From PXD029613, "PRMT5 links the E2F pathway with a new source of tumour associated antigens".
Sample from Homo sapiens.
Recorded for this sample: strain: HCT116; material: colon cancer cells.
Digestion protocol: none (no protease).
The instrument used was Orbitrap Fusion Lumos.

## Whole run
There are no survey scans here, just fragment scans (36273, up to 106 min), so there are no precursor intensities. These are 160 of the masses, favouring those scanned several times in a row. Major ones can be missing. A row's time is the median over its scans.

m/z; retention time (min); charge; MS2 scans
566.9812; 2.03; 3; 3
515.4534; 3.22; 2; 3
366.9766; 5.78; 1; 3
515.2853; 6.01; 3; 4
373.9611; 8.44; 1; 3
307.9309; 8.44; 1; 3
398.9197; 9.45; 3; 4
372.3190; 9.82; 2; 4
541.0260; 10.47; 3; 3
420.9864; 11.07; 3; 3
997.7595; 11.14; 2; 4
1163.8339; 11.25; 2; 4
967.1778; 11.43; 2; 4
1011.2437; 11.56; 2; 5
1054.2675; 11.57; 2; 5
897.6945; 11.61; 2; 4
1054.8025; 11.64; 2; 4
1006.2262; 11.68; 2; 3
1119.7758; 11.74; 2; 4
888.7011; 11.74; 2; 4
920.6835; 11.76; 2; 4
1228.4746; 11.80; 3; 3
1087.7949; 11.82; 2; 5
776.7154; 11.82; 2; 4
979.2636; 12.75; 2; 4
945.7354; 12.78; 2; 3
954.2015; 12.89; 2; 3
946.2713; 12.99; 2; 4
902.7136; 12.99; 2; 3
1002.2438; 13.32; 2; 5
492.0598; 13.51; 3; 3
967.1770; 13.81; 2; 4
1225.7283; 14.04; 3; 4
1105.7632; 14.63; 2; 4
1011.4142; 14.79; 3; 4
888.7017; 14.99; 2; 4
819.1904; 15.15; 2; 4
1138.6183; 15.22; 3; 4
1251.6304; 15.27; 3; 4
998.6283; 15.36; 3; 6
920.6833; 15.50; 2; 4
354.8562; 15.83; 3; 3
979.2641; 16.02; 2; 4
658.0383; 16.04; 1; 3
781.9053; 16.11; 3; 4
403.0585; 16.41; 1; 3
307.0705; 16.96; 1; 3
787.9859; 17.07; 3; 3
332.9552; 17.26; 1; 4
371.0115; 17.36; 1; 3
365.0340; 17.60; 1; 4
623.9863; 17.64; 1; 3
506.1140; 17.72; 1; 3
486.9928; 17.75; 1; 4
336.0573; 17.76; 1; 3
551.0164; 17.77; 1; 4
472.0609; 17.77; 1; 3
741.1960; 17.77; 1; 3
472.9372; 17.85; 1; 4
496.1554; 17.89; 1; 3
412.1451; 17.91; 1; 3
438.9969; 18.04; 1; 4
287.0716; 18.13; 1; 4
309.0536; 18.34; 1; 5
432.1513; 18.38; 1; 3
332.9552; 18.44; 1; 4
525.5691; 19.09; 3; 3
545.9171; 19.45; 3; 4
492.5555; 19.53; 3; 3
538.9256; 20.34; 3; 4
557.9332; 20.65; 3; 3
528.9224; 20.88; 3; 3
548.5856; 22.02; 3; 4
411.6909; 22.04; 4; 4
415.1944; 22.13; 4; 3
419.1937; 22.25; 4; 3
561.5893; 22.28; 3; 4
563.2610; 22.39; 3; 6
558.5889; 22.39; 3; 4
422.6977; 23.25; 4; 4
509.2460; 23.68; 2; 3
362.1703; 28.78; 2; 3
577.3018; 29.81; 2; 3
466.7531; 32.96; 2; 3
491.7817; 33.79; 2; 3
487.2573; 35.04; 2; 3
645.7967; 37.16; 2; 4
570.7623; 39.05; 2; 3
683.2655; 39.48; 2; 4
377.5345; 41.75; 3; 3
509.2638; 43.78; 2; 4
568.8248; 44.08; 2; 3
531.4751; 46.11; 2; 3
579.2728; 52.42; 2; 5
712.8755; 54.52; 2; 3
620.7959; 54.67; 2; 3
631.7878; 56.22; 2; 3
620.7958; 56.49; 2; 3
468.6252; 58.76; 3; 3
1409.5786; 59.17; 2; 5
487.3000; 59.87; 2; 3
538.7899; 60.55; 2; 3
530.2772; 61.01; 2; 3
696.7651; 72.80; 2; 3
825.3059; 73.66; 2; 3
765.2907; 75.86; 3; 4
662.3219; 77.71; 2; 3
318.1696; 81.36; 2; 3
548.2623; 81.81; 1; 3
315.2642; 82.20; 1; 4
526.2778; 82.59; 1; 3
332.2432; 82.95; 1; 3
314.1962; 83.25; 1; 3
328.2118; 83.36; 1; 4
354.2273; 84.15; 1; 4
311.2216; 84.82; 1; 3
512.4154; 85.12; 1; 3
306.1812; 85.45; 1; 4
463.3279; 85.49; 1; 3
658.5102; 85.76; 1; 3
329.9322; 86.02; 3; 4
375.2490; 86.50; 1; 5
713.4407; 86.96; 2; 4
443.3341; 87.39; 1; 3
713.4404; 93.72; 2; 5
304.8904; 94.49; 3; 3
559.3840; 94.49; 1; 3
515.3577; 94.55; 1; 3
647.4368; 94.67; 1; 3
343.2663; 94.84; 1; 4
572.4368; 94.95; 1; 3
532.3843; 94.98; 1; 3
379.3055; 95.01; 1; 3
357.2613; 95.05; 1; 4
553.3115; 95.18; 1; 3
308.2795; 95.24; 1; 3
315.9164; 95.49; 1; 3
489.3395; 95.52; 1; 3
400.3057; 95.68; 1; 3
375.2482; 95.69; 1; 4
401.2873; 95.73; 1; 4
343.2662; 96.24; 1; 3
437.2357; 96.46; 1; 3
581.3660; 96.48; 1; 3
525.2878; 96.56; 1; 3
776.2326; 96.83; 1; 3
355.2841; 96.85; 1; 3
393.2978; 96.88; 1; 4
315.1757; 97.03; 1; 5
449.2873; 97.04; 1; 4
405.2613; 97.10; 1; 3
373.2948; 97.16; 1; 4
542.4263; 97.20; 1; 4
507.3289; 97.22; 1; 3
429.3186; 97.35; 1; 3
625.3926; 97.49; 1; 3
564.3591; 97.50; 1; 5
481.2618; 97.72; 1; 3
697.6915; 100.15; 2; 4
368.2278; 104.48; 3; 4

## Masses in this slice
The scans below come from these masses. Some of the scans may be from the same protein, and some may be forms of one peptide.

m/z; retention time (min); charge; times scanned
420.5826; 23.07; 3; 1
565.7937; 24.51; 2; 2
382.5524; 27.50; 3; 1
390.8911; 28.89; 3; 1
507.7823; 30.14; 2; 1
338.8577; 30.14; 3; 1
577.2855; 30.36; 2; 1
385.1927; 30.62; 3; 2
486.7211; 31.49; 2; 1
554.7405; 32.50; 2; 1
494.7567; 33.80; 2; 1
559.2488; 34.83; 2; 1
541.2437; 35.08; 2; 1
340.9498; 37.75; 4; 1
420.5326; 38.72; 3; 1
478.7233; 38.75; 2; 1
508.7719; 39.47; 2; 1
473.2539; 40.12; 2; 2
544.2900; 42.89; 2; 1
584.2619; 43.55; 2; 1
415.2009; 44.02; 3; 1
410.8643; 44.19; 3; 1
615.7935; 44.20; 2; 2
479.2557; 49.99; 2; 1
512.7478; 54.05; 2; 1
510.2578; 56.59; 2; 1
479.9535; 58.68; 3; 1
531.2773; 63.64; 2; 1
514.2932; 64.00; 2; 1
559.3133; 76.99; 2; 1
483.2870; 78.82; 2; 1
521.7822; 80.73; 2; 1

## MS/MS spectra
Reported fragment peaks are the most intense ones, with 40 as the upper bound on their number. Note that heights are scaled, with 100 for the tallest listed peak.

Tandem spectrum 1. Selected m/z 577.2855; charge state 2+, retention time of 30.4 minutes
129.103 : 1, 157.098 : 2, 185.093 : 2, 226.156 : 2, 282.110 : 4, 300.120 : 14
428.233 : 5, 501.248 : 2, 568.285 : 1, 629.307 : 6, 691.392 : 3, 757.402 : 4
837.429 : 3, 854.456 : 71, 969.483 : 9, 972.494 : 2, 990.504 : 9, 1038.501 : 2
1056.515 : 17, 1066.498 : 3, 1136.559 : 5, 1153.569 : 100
Explained peaks:
y3 +YRY: 501.248
y4 +Q: 629.307
y5 +K: 757.402
y6 +P: 854.456
y7 +D: 969.483
y8 +S: 1056.515
b2 +PS: 185.093
b3 +D: 300.120
b8: 972.494
y6-NH3: 837.429
y8-H2O: 1038.501
b3-H2O: 282.110
a2: 157.098
p-H2O^2: 568.285
p: 1153.569
internal PK: 226.156
Likeliest peptide: PSDPKQYRY
Confidence in the match: 0.99
Lower-ranked matches: n/a
From: Nardilysin (NRDC, O43847)

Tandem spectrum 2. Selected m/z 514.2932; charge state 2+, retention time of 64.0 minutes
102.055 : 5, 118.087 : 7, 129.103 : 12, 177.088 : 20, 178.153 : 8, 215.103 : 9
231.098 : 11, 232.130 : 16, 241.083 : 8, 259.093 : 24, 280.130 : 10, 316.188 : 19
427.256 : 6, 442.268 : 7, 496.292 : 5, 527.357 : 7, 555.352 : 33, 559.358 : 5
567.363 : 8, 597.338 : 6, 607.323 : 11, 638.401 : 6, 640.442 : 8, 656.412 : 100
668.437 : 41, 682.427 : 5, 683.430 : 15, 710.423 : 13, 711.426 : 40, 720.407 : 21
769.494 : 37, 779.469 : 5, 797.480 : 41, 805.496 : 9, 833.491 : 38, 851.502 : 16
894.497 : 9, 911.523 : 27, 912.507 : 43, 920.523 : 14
Explained peaks:
y2 +SA: 177.088
y5 +RLL: 559.358
y6 +P: 656.412
y7 +L: 769.494
b2 +EE: 259.093
b7: 851.502
y6-H2O: 638.401
b2-H2O: 241.083
b5-H2O: 607.323
b6-H2O: 720.407
b7-H2O: 833.491
b8-H2O: 920.523
a1: 102.055
a2: 231.098
internal ELPR: 496.292
internal PRLLS: 567.363
Likeliest peptide: EELPRLLSA
Confidence in the match: 0.99
Lower-ranked matches: n/a
From: Lactosylceramide 4-alpha-galactosyltransferase (A4GALT, Q9NPC4)
Probably mixed in: KIAELLENV (2+, m/z 514.80): y1 118.087, y2 232.130, b4 442.268, b5 555.352, b6 668.437, b7 797.480, b8 911.523

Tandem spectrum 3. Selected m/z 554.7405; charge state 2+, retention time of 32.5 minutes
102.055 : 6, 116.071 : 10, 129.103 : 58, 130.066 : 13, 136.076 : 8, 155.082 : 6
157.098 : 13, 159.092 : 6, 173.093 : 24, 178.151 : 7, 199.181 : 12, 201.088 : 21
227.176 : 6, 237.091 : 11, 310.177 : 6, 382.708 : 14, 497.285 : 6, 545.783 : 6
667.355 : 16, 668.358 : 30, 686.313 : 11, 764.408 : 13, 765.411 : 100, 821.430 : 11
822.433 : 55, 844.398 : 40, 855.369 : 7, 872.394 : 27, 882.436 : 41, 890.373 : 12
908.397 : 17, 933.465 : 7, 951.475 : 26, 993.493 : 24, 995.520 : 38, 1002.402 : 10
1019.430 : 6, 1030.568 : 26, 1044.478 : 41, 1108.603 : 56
Explained peaks:
y2 +M[+15.9949]A: 237.091
y7: 908.397
b2 +AE: 201.088
b6: 686.313
b7 +W: 872.394
b8 +M[+15.9949]: 1019.430
b7-NH3: 855.369
b8-NH3: 1002.402
a2: 173.093
a7: 844.398
imm(E): 102.055
imm(W): 159.092
Likeliest peptide: AEEKNNWM[+15.9949]A
Confidence in the match: 0.99
Lower-ranked matches: n/a
From: Son of sevenless homolog 1 (SOS1, Q07889) (or a close relative)

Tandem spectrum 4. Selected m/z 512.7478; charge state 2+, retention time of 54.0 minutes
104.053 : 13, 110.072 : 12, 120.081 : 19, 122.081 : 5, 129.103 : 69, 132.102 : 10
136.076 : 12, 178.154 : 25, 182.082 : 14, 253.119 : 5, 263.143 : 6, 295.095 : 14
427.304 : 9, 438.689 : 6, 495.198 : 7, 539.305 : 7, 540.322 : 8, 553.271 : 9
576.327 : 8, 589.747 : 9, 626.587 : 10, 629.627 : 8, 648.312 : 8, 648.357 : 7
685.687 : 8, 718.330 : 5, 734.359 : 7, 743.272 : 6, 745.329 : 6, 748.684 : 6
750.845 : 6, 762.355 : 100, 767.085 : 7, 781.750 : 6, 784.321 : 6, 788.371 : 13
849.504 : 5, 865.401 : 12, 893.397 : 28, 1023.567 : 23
Explained peaks: no assignments
Likeliest peptide: no peptide assigned

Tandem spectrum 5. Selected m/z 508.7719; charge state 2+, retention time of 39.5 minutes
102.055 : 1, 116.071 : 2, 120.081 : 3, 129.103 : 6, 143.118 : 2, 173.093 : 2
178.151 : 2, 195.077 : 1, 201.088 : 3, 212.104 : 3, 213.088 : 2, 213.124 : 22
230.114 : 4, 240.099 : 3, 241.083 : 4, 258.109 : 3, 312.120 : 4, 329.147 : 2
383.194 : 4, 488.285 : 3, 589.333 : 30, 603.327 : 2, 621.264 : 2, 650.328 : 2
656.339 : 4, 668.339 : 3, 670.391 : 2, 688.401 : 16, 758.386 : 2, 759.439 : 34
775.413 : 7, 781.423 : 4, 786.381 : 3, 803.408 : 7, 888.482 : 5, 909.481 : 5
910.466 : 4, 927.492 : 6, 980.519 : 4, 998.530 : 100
Explained peaks:
y4: 488.285
y5 +T: 589.333
y6 +V: 688.401
y7 +A: 759.439
y8 +E: 888.482
b2 +QE: 258.109
b3 +A: 329.147
b8: 927.492
y2-H2O: 201.088
y6-H2O: 670.391
b2-H2O: 240.099
b2-NH3: 241.083
b3-NH3: 312.120
b6-NH3: 668.339
b7-NH3: 781.423
b8-H2O: 909.481
b8-NH3: 910.466
a2: 230.114
imm(E): 102.055
Likeliest peptide: QEAVTRLEA
Confidence in the match: 0.99
Lower-ranked matches: n/a
From: Plectin (PLEC, Q15149)

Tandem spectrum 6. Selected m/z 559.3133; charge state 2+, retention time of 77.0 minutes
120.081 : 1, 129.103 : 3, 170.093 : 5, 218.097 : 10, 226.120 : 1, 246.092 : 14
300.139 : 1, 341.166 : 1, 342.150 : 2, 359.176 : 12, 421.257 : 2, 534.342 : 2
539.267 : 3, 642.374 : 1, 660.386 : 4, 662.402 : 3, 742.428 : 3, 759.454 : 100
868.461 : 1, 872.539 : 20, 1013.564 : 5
Explained peaks:
y3 +FRV: 421.257
y4 +I: 534.342
y5 +Q: 662.402
y6 +P: 759.454
y7 +L: 872.539
b2 +NM: 246.092
b3 +L: 359.176
y6-NH3: 742.428
b3-H2O: 341.166
b3-NH3: 342.150
a2: 218.097
internal PQ: 226.120
internal PQIFR: 642.374
imm(F): 120.081
Likeliest peptide: NMLPQIFRV
Confidence in the match: 0.99
Lower-ranked matches: n/a
From: Ferry endosomal RAB5 effector complex subunit 3 (FERRY3, Q9NQ89)

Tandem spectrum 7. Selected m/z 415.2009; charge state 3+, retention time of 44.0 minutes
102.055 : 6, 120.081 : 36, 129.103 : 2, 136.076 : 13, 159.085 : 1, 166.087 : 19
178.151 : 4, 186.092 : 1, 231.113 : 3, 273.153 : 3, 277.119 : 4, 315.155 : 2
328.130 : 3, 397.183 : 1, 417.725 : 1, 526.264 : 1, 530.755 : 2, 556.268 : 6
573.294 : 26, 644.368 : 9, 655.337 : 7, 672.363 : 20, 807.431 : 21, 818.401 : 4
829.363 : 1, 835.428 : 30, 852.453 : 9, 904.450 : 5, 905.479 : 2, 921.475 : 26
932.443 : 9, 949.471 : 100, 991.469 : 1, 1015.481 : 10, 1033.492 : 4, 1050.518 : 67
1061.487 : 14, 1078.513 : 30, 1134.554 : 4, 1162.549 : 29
Explained peaks:
y1 +F: 166.087
b4: 573.294
b5 +V: 672.363
b6 +Y: 835.428
b7 +N: 949.471
b8 +E: 1078.513
y2-H2O: 277.119
b4-NH3: 556.268
b5-NH3: 655.337
b6-NH3: 818.401
b7-NH3: 932.443
b8-NH3: 1061.487
b8-H2O^2: 530.755
a5: 644.368
a6: 807.431
a7: 921.475
a8: 1050.518
imm(E): 102.055
imm(F): 120.081
imm(Y): 136.076
Likeliest peptide: RRMEVYNEF
Confidence in the match: 0.99
Lower-ranked matches: n/a
From: Probable ATP-dependent RNA helicase DDX10 (DDX10, Q13206)

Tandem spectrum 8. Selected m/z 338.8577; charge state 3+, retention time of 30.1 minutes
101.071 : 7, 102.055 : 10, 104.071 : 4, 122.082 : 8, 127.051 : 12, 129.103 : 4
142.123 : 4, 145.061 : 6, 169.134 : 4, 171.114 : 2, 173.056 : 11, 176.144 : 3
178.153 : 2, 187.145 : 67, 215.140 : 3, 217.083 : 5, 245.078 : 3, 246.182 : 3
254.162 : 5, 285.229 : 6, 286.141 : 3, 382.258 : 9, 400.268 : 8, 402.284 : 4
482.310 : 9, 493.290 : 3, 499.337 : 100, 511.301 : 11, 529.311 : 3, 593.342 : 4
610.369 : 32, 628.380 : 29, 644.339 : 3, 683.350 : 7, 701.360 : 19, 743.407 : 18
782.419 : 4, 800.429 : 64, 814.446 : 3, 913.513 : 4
Explained peaks:
y2 +KV: 246.182
y3 +R: 402.284
y4 +P: 499.337
y5 +E: 628.380
y6 +D: 743.407
y7 +G: 800.429
y8 +L: 913.513
b2 +TL: 215.140
y4-NH3: 482.310
y5-H2O: 610.369
y7-H2O: 782.419
a2: 187.145
internal GD-CO: 145.061
internal LG: 171.114
internal GD: 173.056
internal DE-CO: 217.083
internal DE: 245.078
internal PR: 254.162
internal LGD: 286.141
internal PRK: 382.258
internal EPRK: 511.301
imm(E): 102.055
Likeliest peptide: TLGDEPRKV
Confidence in the match: 0.99
Lower-ranked matches: n/a
From: Choline kinase alpha (CHKA, P35790)

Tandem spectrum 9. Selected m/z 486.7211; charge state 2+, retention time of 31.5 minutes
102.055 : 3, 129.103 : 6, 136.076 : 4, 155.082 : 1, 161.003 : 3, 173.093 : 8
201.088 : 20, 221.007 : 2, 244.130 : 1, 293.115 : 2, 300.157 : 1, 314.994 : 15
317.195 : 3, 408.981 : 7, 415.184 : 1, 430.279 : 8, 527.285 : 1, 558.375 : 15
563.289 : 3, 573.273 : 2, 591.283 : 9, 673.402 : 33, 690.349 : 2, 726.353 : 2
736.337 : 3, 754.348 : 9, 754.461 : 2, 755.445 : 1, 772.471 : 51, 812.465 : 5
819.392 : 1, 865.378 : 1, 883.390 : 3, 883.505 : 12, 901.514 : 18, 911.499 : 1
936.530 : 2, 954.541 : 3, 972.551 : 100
Explained peaks:
b5: 591.283
b6 +Y: 754.348
b7 +E: 883.390
y2-H2O: 201.088
b5-CH4SO: 527.285
b5-H2O: 573.273
b6-CH4SO: 690.349
b6-H2O: 736.337
b7-CH4SO: 819.392
b7-H2O: 865.378
a5: 563.289
a6: 726.353
imm(E): 102.055
imm(Y): 136.076
Likeliest peptide: KEM[+15.9949]SVYEA
Confidence in the match: 0.90
Lower-ranked matches: n/a
From: Plectin (PLEC, Q15149)
Probably mixed in: AEVDKLRAA (2+, m/z 486.78): b3 300.157, y3 317.195, b4 415.184, y4 430.279, y5 558.375, y6 673.402, y7 772.471, b7 812.465, b8 883.505, y8 901.514

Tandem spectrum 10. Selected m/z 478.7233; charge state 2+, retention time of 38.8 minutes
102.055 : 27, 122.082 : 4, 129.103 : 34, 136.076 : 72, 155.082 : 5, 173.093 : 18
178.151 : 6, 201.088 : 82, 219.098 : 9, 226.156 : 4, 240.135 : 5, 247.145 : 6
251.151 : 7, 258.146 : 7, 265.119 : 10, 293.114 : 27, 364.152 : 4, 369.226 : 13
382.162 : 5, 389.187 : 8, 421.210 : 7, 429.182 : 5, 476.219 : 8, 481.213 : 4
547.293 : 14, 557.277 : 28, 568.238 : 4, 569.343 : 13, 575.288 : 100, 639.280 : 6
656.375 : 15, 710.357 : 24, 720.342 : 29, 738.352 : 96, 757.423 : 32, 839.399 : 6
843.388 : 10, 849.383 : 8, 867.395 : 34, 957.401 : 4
Against scan 9, this peptide measures about 16.00 Da lighter. Moved by the same mass: scan 9's b5 to 575.288, b6 to 738.352, b7 to 867.395.
Explained peaks:
y2 +EA: 219.098
y3 +Y: 382.162
b2 +KE: 258.146
b3 +M: 389.187
b4 +S: 476.219
b5 +V: 575.288
b6 +Y: 738.352
b7 +E: 867.395
y2-H2O: 201.088
y3-H2O: 364.152
b2-H2O: 240.135
b5-H2O: 557.277
b6-H2O: 720.342
b7-H2O: 849.383
a5: 547.293
a6: 710.357
a7: 839.399
internal YE-CO: 265.119
internal YE: 293.114
internal MSVY: 481.213
imm(E): 102.055
imm(Y): 136.076
Likeliest peptide: KEMSVYEA
Confidence in the match: 0.99
Lower-ranked matches: n/a
From: Plectin (PLEC, Q15149)

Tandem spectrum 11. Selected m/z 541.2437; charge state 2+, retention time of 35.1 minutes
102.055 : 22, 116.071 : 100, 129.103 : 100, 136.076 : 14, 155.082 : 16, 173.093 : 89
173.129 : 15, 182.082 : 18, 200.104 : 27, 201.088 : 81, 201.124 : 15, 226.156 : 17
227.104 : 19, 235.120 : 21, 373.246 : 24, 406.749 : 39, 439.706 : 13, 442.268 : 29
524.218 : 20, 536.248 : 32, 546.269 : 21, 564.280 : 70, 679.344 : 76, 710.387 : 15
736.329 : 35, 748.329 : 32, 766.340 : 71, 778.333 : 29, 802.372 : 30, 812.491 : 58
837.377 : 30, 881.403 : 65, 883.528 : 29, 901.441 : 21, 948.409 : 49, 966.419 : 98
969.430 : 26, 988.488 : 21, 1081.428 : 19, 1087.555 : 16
Explained peaks:
y1 +P: 116.071
y6: 679.344
y8 +SD: 881.403
b2 +AE: 201.088
b7: 736.329
b8 +T: 837.377
b9 +E: 966.419
y2-H2O: 227.104
y5-H2O: 564.280
b9-H2O: 948.409
a2: 173.093
internal VT-CO: 173.129
internal VT: 201.124
internal PH: 235.120
imm(E): 102.055
Likeliest peptide: AESDPHVTEP
Confidence in the match: 0.99
Lower-ranked matches: n/a
From: Anion exchange protein 2 (SLC4A2, P04920)

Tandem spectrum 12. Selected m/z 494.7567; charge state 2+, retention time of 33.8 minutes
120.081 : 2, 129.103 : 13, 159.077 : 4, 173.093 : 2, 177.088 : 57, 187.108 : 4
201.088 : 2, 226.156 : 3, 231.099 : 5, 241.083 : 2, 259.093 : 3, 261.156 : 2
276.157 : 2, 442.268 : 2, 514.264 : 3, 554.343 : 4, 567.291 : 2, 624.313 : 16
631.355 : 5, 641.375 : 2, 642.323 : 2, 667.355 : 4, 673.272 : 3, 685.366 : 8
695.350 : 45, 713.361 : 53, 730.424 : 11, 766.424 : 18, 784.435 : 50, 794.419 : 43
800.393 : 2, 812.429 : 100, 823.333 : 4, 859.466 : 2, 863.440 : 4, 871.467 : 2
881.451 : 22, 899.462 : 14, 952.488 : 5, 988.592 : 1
Explained peaks:
y2 +SA: 177.088
y3 +V: 276.157
y7: 631.355
y8 +V: 730.424
y9 +E: 859.466
b2 +EE: 259.093
b4 +VR: 514.264
b6 +AG: 642.323
b7 +A: 713.361
b8 +V: 812.429
b9 +S: 899.462
y2-H2O: 159.077
b2-H2O: 241.083
b5-H2O: 567.291
b6-H2O: 624.313
b7-H2O: 695.350
b8-H2O: 794.419
b9-H2O: 881.451
a2: 231.099
a7: 685.366
a8: 784.435
a9: 871.467
internal VS: 187.108
Likeliest peptide: EEVRAGAVSA
Confidence in the match: 0.99
Lower-ranked matches: n/a
From: Coatomer subunit gamma-1 (COPG1, Q9Y678)

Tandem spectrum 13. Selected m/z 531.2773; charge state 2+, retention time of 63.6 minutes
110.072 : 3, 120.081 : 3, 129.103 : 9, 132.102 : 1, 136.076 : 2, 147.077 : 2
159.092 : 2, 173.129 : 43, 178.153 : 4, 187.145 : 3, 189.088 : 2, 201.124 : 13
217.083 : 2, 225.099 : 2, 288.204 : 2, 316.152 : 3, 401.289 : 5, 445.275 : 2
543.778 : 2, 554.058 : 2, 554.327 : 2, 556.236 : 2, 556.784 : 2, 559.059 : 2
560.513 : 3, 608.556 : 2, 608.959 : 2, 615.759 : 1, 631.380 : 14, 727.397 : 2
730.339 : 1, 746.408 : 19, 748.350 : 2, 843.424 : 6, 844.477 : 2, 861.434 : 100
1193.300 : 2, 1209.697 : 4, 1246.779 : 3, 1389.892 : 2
Explained peaks:
y1 +L: 132.102
y2 +R: 288.204
y3 +L: 401.289
y5 +TE: 631.380
y6 +D: 746.408
y7 +D: 861.434
b2 +SL: 201.124
b3 +D: 316.152
y7-H2O: 843.424
a2: 173.129
internal DT-CO: 189.088
internal DT: 217.083
Likeliest peptide: SLDDTELRL
Confidence in the match: 0.99
Lower-ranked matches: n/a
From: Radical S-adenosyl methionine domain-containing protein 1, mitochondrial (RSAD1, Q9HA92)

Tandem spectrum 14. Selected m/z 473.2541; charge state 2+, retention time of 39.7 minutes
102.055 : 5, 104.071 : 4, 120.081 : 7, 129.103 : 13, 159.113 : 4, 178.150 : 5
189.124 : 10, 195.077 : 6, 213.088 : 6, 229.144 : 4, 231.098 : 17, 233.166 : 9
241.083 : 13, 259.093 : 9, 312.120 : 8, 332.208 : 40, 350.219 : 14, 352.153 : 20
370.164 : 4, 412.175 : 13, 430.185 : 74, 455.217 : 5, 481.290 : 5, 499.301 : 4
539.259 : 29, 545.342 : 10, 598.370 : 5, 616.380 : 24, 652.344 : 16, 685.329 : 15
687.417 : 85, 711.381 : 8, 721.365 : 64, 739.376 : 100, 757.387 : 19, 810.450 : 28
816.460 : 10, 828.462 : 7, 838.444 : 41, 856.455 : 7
Explained peaks:
y2 +VA: 189.124
y5 +RLS: 545.342
y6 +A: 616.380
y7 +A: 687.417
y8 +E: 816.460
b2 +EE: 259.093
b7: 757.387
b8 +V: 856.455
y6-H2O: 598.370
b2-H2O: 241.083
b3-H2O: 312.120
b5-H2O: 539.259
b6-H2O: 652.344
b7-H2O: 739.376
b8-H2O: 838.444
a1: 102.055
a2: 231.098
a8: 828.462
Likeliest peptide: EEAARLSVA
Confidence in the match: 0.99
Lower-ranked matches: n/a
From: Plectin (PLEC, Q15149)

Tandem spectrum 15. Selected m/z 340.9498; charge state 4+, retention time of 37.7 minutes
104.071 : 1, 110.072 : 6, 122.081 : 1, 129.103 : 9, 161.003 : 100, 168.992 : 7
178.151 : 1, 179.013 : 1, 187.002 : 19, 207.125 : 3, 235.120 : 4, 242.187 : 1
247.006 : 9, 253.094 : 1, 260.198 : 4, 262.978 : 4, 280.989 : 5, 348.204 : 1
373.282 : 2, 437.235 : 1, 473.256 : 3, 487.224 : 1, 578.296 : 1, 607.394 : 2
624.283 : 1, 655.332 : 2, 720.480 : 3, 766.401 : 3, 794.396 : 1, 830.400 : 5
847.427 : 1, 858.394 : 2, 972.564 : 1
Explained peaks:
y2 +KL: 260.198
y3 +I: 373.282
y6 +PHI: 720.480
y8 +DH: 972.564
y2-H2O: 242.187
b4-NH3: 487.224
b5-NH3: 624.283
b7-NH3: 858.394
imm(H): 110.072
Likeliest peptide: KM[+15.9949]LDHPHIIKL
Confidence in the match: 0.90
Lower-ranked matches: n/a
From: Serine/threonine-protein kinase SIK2 (SIK2, Q9H0K1)

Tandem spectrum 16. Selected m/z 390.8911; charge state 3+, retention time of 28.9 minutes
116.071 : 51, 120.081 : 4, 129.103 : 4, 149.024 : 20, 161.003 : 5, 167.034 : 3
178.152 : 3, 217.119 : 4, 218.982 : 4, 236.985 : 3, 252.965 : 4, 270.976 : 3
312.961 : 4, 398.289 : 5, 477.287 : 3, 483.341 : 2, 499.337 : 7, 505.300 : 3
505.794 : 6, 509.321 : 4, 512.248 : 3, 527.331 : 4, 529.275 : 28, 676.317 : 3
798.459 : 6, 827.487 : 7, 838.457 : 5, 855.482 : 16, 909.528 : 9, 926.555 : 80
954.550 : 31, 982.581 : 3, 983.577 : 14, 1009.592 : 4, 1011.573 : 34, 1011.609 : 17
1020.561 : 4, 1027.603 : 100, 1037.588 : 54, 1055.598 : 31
Explained peaks:
y1 +P: 116.071
y2 +T: 217.119
b4: 529.275
b6 +LR: 798.459
b7 +G: 855.482
b8 +V: 954.550
b9 +T: 1055.598
b4-NH3: 512.248
b7-NH3: 838.457
b9-H2O: 1037.588
a7: 827.487
a8: 926.555
a9: 1027.603
Likeliest peptide: REKDLRGVTP
Confidence in the match: 0.99
Lower-ranked matches: n/a
From: Liprin-alpha-3 (PPFIA3, O75145)

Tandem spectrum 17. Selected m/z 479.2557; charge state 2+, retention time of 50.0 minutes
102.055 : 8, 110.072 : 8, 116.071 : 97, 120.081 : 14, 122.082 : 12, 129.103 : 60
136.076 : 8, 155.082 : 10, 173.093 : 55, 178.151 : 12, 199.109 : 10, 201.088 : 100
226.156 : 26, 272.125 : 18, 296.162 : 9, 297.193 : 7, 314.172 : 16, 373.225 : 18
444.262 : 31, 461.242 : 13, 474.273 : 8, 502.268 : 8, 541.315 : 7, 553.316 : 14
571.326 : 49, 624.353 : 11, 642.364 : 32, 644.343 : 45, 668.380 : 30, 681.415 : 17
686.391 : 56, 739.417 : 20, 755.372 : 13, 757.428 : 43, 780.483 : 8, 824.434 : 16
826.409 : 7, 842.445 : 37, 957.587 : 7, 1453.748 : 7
Explained peaks:
y1 +P: 116.071
y3 +PT: 314.172
y4 +F: 461.242
y6 +PK: 686.391
y7 +A: 757.428
b2 +AE: 201.088
b3 +A: 272.125
b6 +PKF: 644.343
b8 +PT: 842.445
y2-H2O: 199.109
y3-H2O: 296.162
y5-H2O: 571.326
y6-H2O: 668.380
y7-H2O: 739.417
b8-H2O: 824.434
a2: 173.093
internal PK: 226.156
internal APK: 297.193
internal PKF: 373.225
internal APKF: 444.262
internal KFPT: 474.273
imm(E): 102.055
imm(F): 120.081
Likeliest peptide: AEAPKFPTP
Confidence in the match: 0.99
Lower-ranked matches: n/a
From: Spermatogenesis-associated protein 20 (SPATA20, Q8TB22)

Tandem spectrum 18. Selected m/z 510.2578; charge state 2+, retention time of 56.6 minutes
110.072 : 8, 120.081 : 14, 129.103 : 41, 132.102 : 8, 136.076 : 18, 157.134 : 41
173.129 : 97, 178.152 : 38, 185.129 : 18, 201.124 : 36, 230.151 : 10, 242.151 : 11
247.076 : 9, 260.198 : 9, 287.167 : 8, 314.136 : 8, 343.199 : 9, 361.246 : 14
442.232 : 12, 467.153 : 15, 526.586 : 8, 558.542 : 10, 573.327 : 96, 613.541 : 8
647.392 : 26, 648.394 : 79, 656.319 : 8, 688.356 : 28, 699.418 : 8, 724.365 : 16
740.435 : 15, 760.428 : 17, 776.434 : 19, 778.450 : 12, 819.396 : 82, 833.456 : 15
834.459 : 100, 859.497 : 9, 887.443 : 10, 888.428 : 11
Explained peaks:
y1 +L: 132.102
y2 +K: 260.198
y3 +T: 361.246
y5 +PD: 573.327
y5^2: 287.167
y6 +D: 688.356
y7 +M: 819.396
b2 +SL: 201.124
a2: 173.129
internal PDT: 314.136
internal PDTK: 442.232
Likeliest peptide: SLMDPDTKL
Confidence in the match: 0.99
Lower-ranked matches: n/a
From: Actin-related protein 2/3 complex subunit 3 (ARPC3, O15145)
Probably mixed in: ALGEPLYRV (2+, m/z 509.29): b2 185.129, b3 242.151, y5 647.392, y6 776.434, y7 833.456

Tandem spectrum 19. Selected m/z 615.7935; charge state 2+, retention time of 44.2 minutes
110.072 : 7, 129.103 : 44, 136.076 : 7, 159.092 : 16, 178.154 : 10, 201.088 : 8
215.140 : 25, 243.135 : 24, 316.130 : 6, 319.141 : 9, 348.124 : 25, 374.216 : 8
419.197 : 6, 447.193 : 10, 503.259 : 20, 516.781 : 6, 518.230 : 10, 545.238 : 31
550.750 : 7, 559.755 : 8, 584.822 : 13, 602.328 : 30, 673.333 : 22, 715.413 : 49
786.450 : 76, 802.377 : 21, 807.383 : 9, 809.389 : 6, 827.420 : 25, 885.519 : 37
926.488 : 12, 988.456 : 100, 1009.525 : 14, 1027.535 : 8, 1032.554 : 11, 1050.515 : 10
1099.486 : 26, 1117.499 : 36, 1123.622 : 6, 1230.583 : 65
Explained peaks:
y2 +HY: 319.141
y4 +PE: 545.238
y5 +K: 673.333
y6 +E: 802.377
y7 +W: 988.456
y8 +E: 1117.499
b2 +IE: 243.135
y8-H2O: 1099.486
a2: 215.140
p: 1230.583
imm(H): 110.072
imm(Y): 136.076
imm(W): 159.092
Likeliest peptide: IEWEKPEHY
Confidence in the match: 0.99
Lower-ranked matches: n/a
From: Flap endonuclease GEN homolog 1 (GEN1, Q17RS7)

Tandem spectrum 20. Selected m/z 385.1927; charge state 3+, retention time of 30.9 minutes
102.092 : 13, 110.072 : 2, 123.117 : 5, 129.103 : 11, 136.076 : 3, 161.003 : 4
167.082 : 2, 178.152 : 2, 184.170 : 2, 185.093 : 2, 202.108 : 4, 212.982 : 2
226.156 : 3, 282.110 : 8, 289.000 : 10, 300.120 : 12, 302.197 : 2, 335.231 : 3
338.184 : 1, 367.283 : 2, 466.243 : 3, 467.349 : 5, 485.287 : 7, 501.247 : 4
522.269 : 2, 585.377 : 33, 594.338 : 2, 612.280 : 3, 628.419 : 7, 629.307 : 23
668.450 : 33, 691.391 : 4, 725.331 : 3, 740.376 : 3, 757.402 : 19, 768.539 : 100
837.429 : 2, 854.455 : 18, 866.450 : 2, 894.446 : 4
The same neutral mass as scan 1, at another charge. The peaks in common include that scan's b2, b3, y3, y4, y5 and y6.
Explained peaks:
y2 +RY: 338.184
y3 +Y: 501.247
y4 +Q: 629.307
y5 +K: 757.402
y6 +P: 854.455
b2 +PS: 185.093
b3 +D: 300.120
y4-NH3: 612.280
y5-NH3: 740.376
y6-NH3: 837.429
b2-H2O: 167.082
b3-H2O: 282.110
imm(Y): 136.076
Likeliest peptide: PSDPKQYRY
Confidence in the match: 0.99
Lower-ranked matches: n/a
From: Nardilysin (NRDC, O43847)

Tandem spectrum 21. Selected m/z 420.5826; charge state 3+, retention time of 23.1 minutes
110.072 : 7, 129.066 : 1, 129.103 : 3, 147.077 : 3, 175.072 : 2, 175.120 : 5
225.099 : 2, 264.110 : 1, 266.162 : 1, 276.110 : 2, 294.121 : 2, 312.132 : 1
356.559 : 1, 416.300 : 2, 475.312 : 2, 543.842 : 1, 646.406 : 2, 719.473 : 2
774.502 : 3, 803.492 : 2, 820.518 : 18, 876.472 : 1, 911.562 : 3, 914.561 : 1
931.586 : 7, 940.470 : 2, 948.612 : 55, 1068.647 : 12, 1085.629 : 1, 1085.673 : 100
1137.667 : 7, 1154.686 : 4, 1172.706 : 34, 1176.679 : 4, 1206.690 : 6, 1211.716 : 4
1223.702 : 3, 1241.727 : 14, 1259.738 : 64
Explained peaks:
y1 +R: 175.120
y3 +IK: 416.300
y5 +FR: 719.473
y6 +T: 820.518
y7 +K: 948.612
y8 +H: 1085.673
y9 +S: 1172.706
b2 +SS: 175.072
b3 +H: 312.132
b9: 1085.629
y6-NH3: 803.492
y7-NH3: 931.586
y8-NH3: 1068.647
y9-H2O: 1154.686
b3-H2O: 294.121
a2: 147.077
p: 1259.738
internal SH: 225.099
internal HK: 266.162
imm(H): 110.072
Likeliest peptide: SSHKTFRIKR
Confidence in the match: 0.99
Lower-ranked matches: n/a
From: Large ribosomal subunit protein eL39 (RPL39, P62891)

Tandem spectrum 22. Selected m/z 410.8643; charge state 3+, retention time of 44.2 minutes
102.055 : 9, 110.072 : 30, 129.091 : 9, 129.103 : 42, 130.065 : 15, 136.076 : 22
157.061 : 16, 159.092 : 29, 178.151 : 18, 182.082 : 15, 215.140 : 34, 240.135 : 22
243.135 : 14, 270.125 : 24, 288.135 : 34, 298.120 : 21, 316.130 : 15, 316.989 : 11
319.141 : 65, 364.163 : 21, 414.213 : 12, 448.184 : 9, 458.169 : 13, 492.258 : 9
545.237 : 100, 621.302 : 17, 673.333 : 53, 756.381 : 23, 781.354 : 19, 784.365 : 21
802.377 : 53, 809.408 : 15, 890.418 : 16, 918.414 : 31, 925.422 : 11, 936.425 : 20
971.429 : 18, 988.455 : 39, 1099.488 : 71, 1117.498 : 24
The same neutral mass as scan 19, at another charge and at about the same time. The peaks in common include that scan's b2, y2, y4, y5, y6, y7 and y8.
Explained peaks:
y1 +Y: 182.082
y2 +H: 319.141
y3 +E: 448.184
y4 +P: 545.237
y5 +K: 673.333
y6 +E: 802.377
y7 +W: 988.455
y8 +E: 1117.498
b2 +IE: 243.135
y6-H2O: 784.365
y7-NH3: 971.429
y8-H2O: 1099.488
a2: 215.140
internal EW-CO: 288.135
internal EW-H2O: 298.120
internal EW: 316.130
internal PEH: 364.163
internal KPEH: 492.258
imm(E): 102.055
imm(H): 110.072
imm(Y): 136.076
imm(W): 159.092
Likeliest peptide: IEWEKPEHY
Confidence in the match: 0.99
Lower-ranked matches: n/a
From: Flap endonuclease GEN homolog 1 (GEN1, Q17RS7)

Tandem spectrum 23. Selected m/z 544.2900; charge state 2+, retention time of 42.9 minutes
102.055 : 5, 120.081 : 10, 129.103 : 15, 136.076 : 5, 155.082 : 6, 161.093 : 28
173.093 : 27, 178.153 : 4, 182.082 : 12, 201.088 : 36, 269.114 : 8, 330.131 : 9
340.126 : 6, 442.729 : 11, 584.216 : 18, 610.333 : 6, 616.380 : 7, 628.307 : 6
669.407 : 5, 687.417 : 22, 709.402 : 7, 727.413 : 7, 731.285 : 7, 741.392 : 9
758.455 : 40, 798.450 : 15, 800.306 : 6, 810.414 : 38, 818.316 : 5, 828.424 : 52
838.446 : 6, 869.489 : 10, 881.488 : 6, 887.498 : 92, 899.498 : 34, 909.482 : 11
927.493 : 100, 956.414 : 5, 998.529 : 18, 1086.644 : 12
Relative to scan 14, the neutral mass is about 142.07 Da heavier. Shifted by that mass: scan 14's b8 to 998.529 (b10 here), y5 to 687.417 (y7 here), y6 to 758.455 (y8 here).
Explained peaks:
y2 +AA: 161.093
y6: 616.380
y7 +A: 687.417
y8 +A: 758.455
y9 +E: 887.498
b2 +AE: 201.088
b3 +E: 330.131
b6 +AAR: 628.307
b7 +L: 741.392
b8 +S: 828.424
b9 +V: 927.493
b10 +A: 998.529
y7-H2O: 669.407
y9-H2O: 869.489
b8-H2O: 810.414
b9-H2O: 909.482
a2: 173.093
a9: 899.498
imm(E): 102.055
Likeliest peptide: AEEAARLSVAA
Confidence in the match: 0.99
Lower-ranked matches: n/a
From: Plectin (PLEC, Q15149)

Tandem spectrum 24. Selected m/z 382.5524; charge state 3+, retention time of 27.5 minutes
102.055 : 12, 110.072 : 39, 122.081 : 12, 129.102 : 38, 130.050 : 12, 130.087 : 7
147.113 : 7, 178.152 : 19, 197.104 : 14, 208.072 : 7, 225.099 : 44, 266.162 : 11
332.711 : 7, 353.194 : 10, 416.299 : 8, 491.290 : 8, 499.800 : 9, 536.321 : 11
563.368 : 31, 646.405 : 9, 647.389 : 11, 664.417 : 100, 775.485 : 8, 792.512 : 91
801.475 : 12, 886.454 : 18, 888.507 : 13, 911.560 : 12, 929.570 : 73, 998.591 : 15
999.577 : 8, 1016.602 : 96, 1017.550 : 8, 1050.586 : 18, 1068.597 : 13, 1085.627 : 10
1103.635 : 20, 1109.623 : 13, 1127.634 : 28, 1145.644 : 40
Explained peaks:
y1 +K: 147.113
y3 +RI: 416.299
y4 +F: 563.368
y5 +T: 664.417
y5^2: 332.711
y6 +K: 792.512
y7 +H: 929.570
y8 +S: 1016.602
b1 +[+42.0106]-S: 130.050
b7: 886.454
y1-H2O: 129.102
y1-NH3: 130.087
y5-H2O: 646.405
y5-NH3: 647.389
y6-NH3: 775.485
y7-H2O: 911.560
y8-H2O: 998.591
y8-NH3: 999.577
y8-H2O^2: 499.800
a1: 102.055
p: 1145.644
internal SH-CO: 197.104
internal SH: 225.099
internal HK: 266.162
internal SHK: 353.194
imm(H): 110.072
Likeliest peptide: [+42.0106]-SSHKTFRIK
Confidence in the match: 0.99
Lower-ranked matches: n/a
From: Large ribosomal subunit protein eL39 (RPL39, P62891)

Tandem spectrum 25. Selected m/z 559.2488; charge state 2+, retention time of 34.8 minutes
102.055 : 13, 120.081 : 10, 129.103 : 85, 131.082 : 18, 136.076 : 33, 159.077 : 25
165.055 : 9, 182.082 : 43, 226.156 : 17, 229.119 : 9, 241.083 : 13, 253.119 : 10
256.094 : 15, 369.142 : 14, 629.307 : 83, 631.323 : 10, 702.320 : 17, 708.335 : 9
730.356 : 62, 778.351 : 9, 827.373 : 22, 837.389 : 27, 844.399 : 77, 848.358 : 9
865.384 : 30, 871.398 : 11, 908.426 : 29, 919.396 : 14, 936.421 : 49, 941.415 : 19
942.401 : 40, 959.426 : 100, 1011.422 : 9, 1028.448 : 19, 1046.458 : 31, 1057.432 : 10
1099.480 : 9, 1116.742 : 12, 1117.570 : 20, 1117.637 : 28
Explained peaks:
y1 +Y: 182.082
y2 +A: 253.119
y5 +GRY: 629.307
y6 +T: 730.356
y7 +N: 844.399
y8 +D: 959.426
y9 +S: 1046.458
b2 +AS: 159.077
b7: 702.320
b8 +Y: 865.384
b9 +A: 936.421
y7-NH3: 827.373
y8-H2O: 941.415
y8-NH3: 942.401
y9-H2O: 1028.448
b3-H2O: 256.094
b8-NH3: 848.358
b9-NH3: 919.396
a2: 131.082
a8: 837.389
a9: 908.426
imm(Y): 136.076
Likeliest peptide: ASDNTGRYAY
Confidence in the match: 0.99
Lower-ranked matches: n/a
From: Protein adenylyltransferase SelO, mitochondrial (SELENOO, Q9BVL4)

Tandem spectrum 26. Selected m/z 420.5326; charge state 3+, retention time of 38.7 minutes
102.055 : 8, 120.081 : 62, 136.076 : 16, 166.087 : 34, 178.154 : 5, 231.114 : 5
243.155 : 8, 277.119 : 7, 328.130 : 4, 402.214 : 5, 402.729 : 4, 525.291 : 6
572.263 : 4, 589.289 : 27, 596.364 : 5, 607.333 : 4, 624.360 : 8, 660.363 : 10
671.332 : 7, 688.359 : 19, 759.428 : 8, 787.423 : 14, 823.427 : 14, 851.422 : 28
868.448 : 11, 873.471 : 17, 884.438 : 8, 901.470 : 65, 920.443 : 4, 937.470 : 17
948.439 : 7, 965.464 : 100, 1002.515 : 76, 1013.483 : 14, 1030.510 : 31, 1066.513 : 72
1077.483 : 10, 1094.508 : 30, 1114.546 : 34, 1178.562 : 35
Against scan 7, this peptide measures about 16.00 Da heavier. The peaks in common include that scan's y1. Shifted by that mass: that scan's b4 to 589.289, b5 to 688.359, b6 to 851.422, b7 to 965.464, b8 to 1094.508.
Explained peaks:
y1 +F: 166.087
b4: 589.289
b5 +V: 688.359
b6 +Y: 851.422
b7 +N: 965.464
b8 +E: 1094.508
y2-H2O: 277.119
b4-CH4SO: 525.291
b4-NH3: 572.263
b5-CH4SO: 624.360
b5-NH3: 671.332
b6-CH4SO: 787.423
b7-CH4SO: 901.470
b7-NH3: 948.439
b8-CH4SO: 1030.510
b8-NH3: 1077.483
a5: 660.363
a6: 823.427
a7: 937.470
a8: 1066.513
imm(E): 102.055
imm(F): 120.081
imm(Y): 136.076
Likeliest peptide: RRM[+15.9949]EVYNEF
Confidence in the match: 0.99
Lower-ranked matches: n/a
From: Probable ATP-dependent RNA helicase DDX10 (DDX10, Q13206)

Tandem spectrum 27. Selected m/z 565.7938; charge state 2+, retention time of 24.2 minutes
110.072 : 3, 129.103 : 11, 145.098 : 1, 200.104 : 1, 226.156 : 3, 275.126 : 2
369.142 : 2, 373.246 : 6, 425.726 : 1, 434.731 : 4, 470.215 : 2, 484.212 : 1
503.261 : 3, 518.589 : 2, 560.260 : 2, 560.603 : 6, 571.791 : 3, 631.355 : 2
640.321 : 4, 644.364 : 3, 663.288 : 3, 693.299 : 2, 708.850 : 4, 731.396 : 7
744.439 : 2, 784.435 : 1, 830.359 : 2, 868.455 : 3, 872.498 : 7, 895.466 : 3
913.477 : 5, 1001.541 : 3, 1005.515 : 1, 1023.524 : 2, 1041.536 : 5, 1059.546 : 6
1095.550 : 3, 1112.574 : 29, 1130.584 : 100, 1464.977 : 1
Explained peaks:
y5: 631.355
y6 +L: 744.439
y7 +Q: 872.498
y8 +E: 1001.541
b6: 784.435
b7 +E: 913.477
b8 +Q: 1041.536
y2-H2O: 200.104
b3-H2O: 369.142
b7-H2O: 895.466
b8-H2O: 1023.524
p: 1130.584
Likeliest peptide: EEQLRKEQA
Confidence in the match: 0.90
Lower-ranked matches: n/a
From: E3 ubiquitin-protein ligase DZIP3 (DZIP3, Q86Y13)

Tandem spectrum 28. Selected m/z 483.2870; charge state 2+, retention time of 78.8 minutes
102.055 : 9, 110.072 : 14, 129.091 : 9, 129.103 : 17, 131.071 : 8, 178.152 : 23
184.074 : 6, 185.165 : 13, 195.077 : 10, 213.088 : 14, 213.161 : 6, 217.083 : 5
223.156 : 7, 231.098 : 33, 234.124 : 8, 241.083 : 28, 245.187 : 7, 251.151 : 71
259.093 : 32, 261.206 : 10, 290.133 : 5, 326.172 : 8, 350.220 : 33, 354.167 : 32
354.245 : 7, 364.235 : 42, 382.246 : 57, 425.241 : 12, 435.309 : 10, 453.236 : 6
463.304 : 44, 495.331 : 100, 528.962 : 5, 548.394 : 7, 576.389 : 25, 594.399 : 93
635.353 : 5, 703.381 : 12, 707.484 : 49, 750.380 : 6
Explained peaks:
y2 +LL: 245.187
y3 +H: 382.246
y4 +L: 495.331
y5 +V: 594.399
y6 +L: 707.484
y6^2: 354.245
b2 +EE: 259.093
y3-H2O: 364.235
b2-H2O: 241.083
b3-H2O: 354.167
b4-H2O: 453.236
b6-H2O: 703.381
a1: 102.055
a2: 231.098
internal LV-CO: 185.165
internal LV: 213.161
internal LH-CO: 223.156
internal LH: 251.151
internal VLH: 350.220
internal LVLH: 463.304
imm(H): 110.072
Likeliest peptide: EELVLHLL
Confidence in the match: 0.99
Lower-ranked matches: n/a
From: Probable ATP-dependent RNA helicase DDX10 (DDX10, Q13206)

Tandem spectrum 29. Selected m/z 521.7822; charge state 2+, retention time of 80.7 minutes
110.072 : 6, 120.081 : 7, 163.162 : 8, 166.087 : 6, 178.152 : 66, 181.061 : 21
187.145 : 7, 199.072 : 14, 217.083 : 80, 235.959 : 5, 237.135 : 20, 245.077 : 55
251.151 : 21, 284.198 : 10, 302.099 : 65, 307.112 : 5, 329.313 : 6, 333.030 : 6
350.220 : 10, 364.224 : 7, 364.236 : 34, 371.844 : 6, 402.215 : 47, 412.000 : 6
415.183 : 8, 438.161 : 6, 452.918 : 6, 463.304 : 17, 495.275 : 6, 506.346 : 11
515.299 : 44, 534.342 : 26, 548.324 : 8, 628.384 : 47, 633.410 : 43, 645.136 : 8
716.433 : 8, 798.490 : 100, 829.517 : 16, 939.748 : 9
Explained peaks:
y1 +F: 166.087
y3 +HV: 402.215
y4 +I: 515.299
y5 +I: 628.384
y7 +GL: 798.490
b2 +DE: 245.077
b3 +G: 302.099
b4 +L: 415.183
a2: 217.083
internal HV: 237.135
internal IH: 251.151
internal GLI: 284.198
internal IHV: 350.220
internal IIH: 364.236
internal IIHV: 463.304
imm(H): 110.072
imm(F): 120.081
Likeliest peptide: DEGLIIHVF
Confidence in the match: 0.99
Lower-ranked matches: n/a
From: Protein kinase C zeta type (PRKCZ, Q05513)

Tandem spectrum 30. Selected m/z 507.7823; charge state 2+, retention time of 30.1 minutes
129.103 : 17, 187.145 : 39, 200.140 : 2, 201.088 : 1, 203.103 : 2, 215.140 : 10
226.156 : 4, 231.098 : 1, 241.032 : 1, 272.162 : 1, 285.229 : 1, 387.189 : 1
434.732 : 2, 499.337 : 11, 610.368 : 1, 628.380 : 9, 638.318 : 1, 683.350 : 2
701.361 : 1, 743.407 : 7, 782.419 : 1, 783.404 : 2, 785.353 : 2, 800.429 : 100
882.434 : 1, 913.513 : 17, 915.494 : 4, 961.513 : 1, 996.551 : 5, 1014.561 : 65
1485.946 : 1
The same neutral mass as scan 8, at another charge and at about the same time. Shared peaks include that scan's b2, y4, y5, y6, y7 and y8.
Explained peaks:
y4: 499.337
y5 +E: 628.380
y6 +D: 743.407
y7 +G: 800.429
y8 +L: 913.513
b2 +TL: 215.140
b3 +G: 272.162
b4 +D: 387.189
y5-H2O: 610.368
y7-H2O: 782.419
y7-NH3: 783.404
a2: 187.145
p: 1014.561
Likeliest peptide: TLGDEPRKV
Confidence in the match: 0.99
Lower-ranked matches: n/a
From: Choline kinase alpha (CHKA, P35790)

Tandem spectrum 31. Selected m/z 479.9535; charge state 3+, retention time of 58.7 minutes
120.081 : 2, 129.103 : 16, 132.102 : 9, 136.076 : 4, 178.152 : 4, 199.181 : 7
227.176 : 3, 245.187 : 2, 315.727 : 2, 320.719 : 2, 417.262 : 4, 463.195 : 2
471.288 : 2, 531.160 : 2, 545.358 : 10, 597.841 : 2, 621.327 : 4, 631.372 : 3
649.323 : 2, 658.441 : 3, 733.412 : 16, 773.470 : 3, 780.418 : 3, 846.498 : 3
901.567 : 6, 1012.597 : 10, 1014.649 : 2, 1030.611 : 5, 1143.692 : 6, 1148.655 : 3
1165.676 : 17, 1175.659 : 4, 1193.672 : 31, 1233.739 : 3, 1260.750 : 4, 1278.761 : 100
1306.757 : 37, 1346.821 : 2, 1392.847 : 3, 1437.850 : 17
Explained peaks:
y1 +L: 132.102
y2 +L: 245.187
y6: 780.418
b3 +RLF: 417.262
b4 +K: 545.358
b5 +I: 658.441
b6 +D: 773.470
b7 +K: 901.567
b8 +E: 1030.611
b9 +Y: 1193.672
b10 +L: 1306.757
y2-H2O: 227.176
b5-H2O^2: 320.719
b8-H2O: 1012.597
b9-H2O: 1175.659
a9: 1165.676
a10: 1278.761
p: 1437.850
imm(F): 120.081
imm(Y): 136.076
Likeliest peptide: RLFKIDKEYLL
Confidence in the match: 0.99
Lower-ranked matches: n/a
From: Diamine acetyltransferase 1 (SAT1, P21673)

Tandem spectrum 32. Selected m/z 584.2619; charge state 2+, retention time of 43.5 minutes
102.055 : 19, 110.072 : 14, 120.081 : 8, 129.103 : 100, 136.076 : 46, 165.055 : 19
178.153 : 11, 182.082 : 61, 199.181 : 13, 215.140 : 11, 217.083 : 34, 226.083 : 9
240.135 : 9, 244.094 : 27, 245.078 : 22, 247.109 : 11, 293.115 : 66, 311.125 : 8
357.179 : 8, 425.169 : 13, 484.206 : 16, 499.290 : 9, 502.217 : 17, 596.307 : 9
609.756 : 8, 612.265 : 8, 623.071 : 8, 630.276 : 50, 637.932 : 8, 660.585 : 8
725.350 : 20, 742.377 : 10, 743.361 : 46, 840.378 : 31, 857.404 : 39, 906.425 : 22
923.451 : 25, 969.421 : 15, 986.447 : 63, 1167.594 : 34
Explained peaks:
y1 +Y: 182.082
y2 +E: 311.125
y3 +N: 425.169
y7: 923.451
b2 +DE: 245.078
b4 +KE: 502.217
b5 +Q: 630.276
b6 +L: 743.361
b7 +N: 857.404
b8 +E: 986.447
y2-H2O: 293.115
y7-NH3: 906.425
b4-H2O: 484.206
b5-H2O: 612.265
b6-H2O: 725.350
b7-NH3: 840.378
b8-NH3: 969.421
a2: 217.083
internal NE-H2O: 226.083
internal NE: 244.094
internal LNE: 357.179
internal KEQL: 499.290
imm(E): 102.055
imm(Y): 136.076
Likeliest peptide: DEKEQLNEY
Confidence in the match: 0.99
Lower-ranked matches: n/a
From: Plectin (PLEC, Q15149)

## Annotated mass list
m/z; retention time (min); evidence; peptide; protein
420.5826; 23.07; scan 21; SSHKTFRIKR; RPL39
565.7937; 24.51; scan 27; EEQLRKEQA; DZIP3
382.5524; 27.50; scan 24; [+42.0106]-SSHKTFRIK; RPL39
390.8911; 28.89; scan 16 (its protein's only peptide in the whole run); REKDLRGVTP; PPFIA3 (rests on one peptide)
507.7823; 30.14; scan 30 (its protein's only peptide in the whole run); TLGDEPRKV; CHKA (rests on one peptide)
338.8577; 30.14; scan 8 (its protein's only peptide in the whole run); TLGDEPRKV; CHKA (rests on one peptide)
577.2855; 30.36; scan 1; PSDPKQYRY; NRDC
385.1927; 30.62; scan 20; PSDPKQYRY; NRDC
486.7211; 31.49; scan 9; KEM[+15.9949]SVYEA; PLEC
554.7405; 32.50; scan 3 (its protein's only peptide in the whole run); AEEKNNWM[+15.9949]A; SOS1 (or a close relative) (rests on one peptide)
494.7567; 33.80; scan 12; EEVRAGAVSA; COPG1
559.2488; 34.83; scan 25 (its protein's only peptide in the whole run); ASDNTGRYAY; SELENOO (rests on one peptide)
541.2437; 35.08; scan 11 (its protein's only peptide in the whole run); AESDPHVTEP; SLC4A2 (rests on one peptide)
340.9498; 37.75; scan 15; KM[+15.9949]LDHPHIIKL; SIK2
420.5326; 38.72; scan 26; RRM[+15.9949]EVYNEF; DDX10
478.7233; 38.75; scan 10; KEMSVYEA; PLEC
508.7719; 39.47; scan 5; QEAVTRLEA; PLEC
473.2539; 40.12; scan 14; EEAARLSVA; PLEC
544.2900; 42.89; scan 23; AEEAARLSVAA; PLEC
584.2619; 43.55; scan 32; DEKEQLNEY; PLEC
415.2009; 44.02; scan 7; RRMEVYNEF; DDX10
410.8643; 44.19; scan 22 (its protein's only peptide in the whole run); IEWEKPEHY; GEN1 (rests on one peptide)
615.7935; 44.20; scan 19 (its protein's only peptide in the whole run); IEWEKPEHY; GEN1 (rests on one peptide)
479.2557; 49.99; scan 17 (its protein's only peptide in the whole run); AEAPKFPTP; SPATA20 (rests on one peptide)
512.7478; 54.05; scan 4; unknown; -
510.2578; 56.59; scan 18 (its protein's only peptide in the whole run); SLMDPDTKL; ARPC3 (rests on one peptide)
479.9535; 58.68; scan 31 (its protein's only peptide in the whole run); RLFKIDKEYLL; SAT1 (rests on one peptide)
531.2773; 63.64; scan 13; SLDDTELRL; RSAD1
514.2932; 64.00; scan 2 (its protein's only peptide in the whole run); EELPRLLSA; A4GALT (rests on one peptide)
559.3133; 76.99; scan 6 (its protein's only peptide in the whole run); NMLPQIFRV; FERRY3 (rests on one peptide)
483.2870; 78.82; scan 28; EELVLHLL; DDX10
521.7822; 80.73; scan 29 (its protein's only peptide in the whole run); DEGLIIHVF; PRKCZ (rests on one peptide)

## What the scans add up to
- Scans 5, 9, 10, 14, 23 and 32: 5 peptides of Plectin (PLEC, Q15149). These scans cover residues 906-914, 1003-1011, 2414-2424 and 4287-4294 of its 4684 residues.
- Scans 7, 26 and 28: 2 peptides of Probable ATP-dependent RNA helicase DDX10 (DDX10, Q13206). These scans cover residues 353-361 and 864-871 of its 875 residues.
- Scans 21 and 24: 2 peptides of Large ribosomal subunit protein eL39 (RPL39, P62891). These scans cover residues 2-11 of its 51 residues.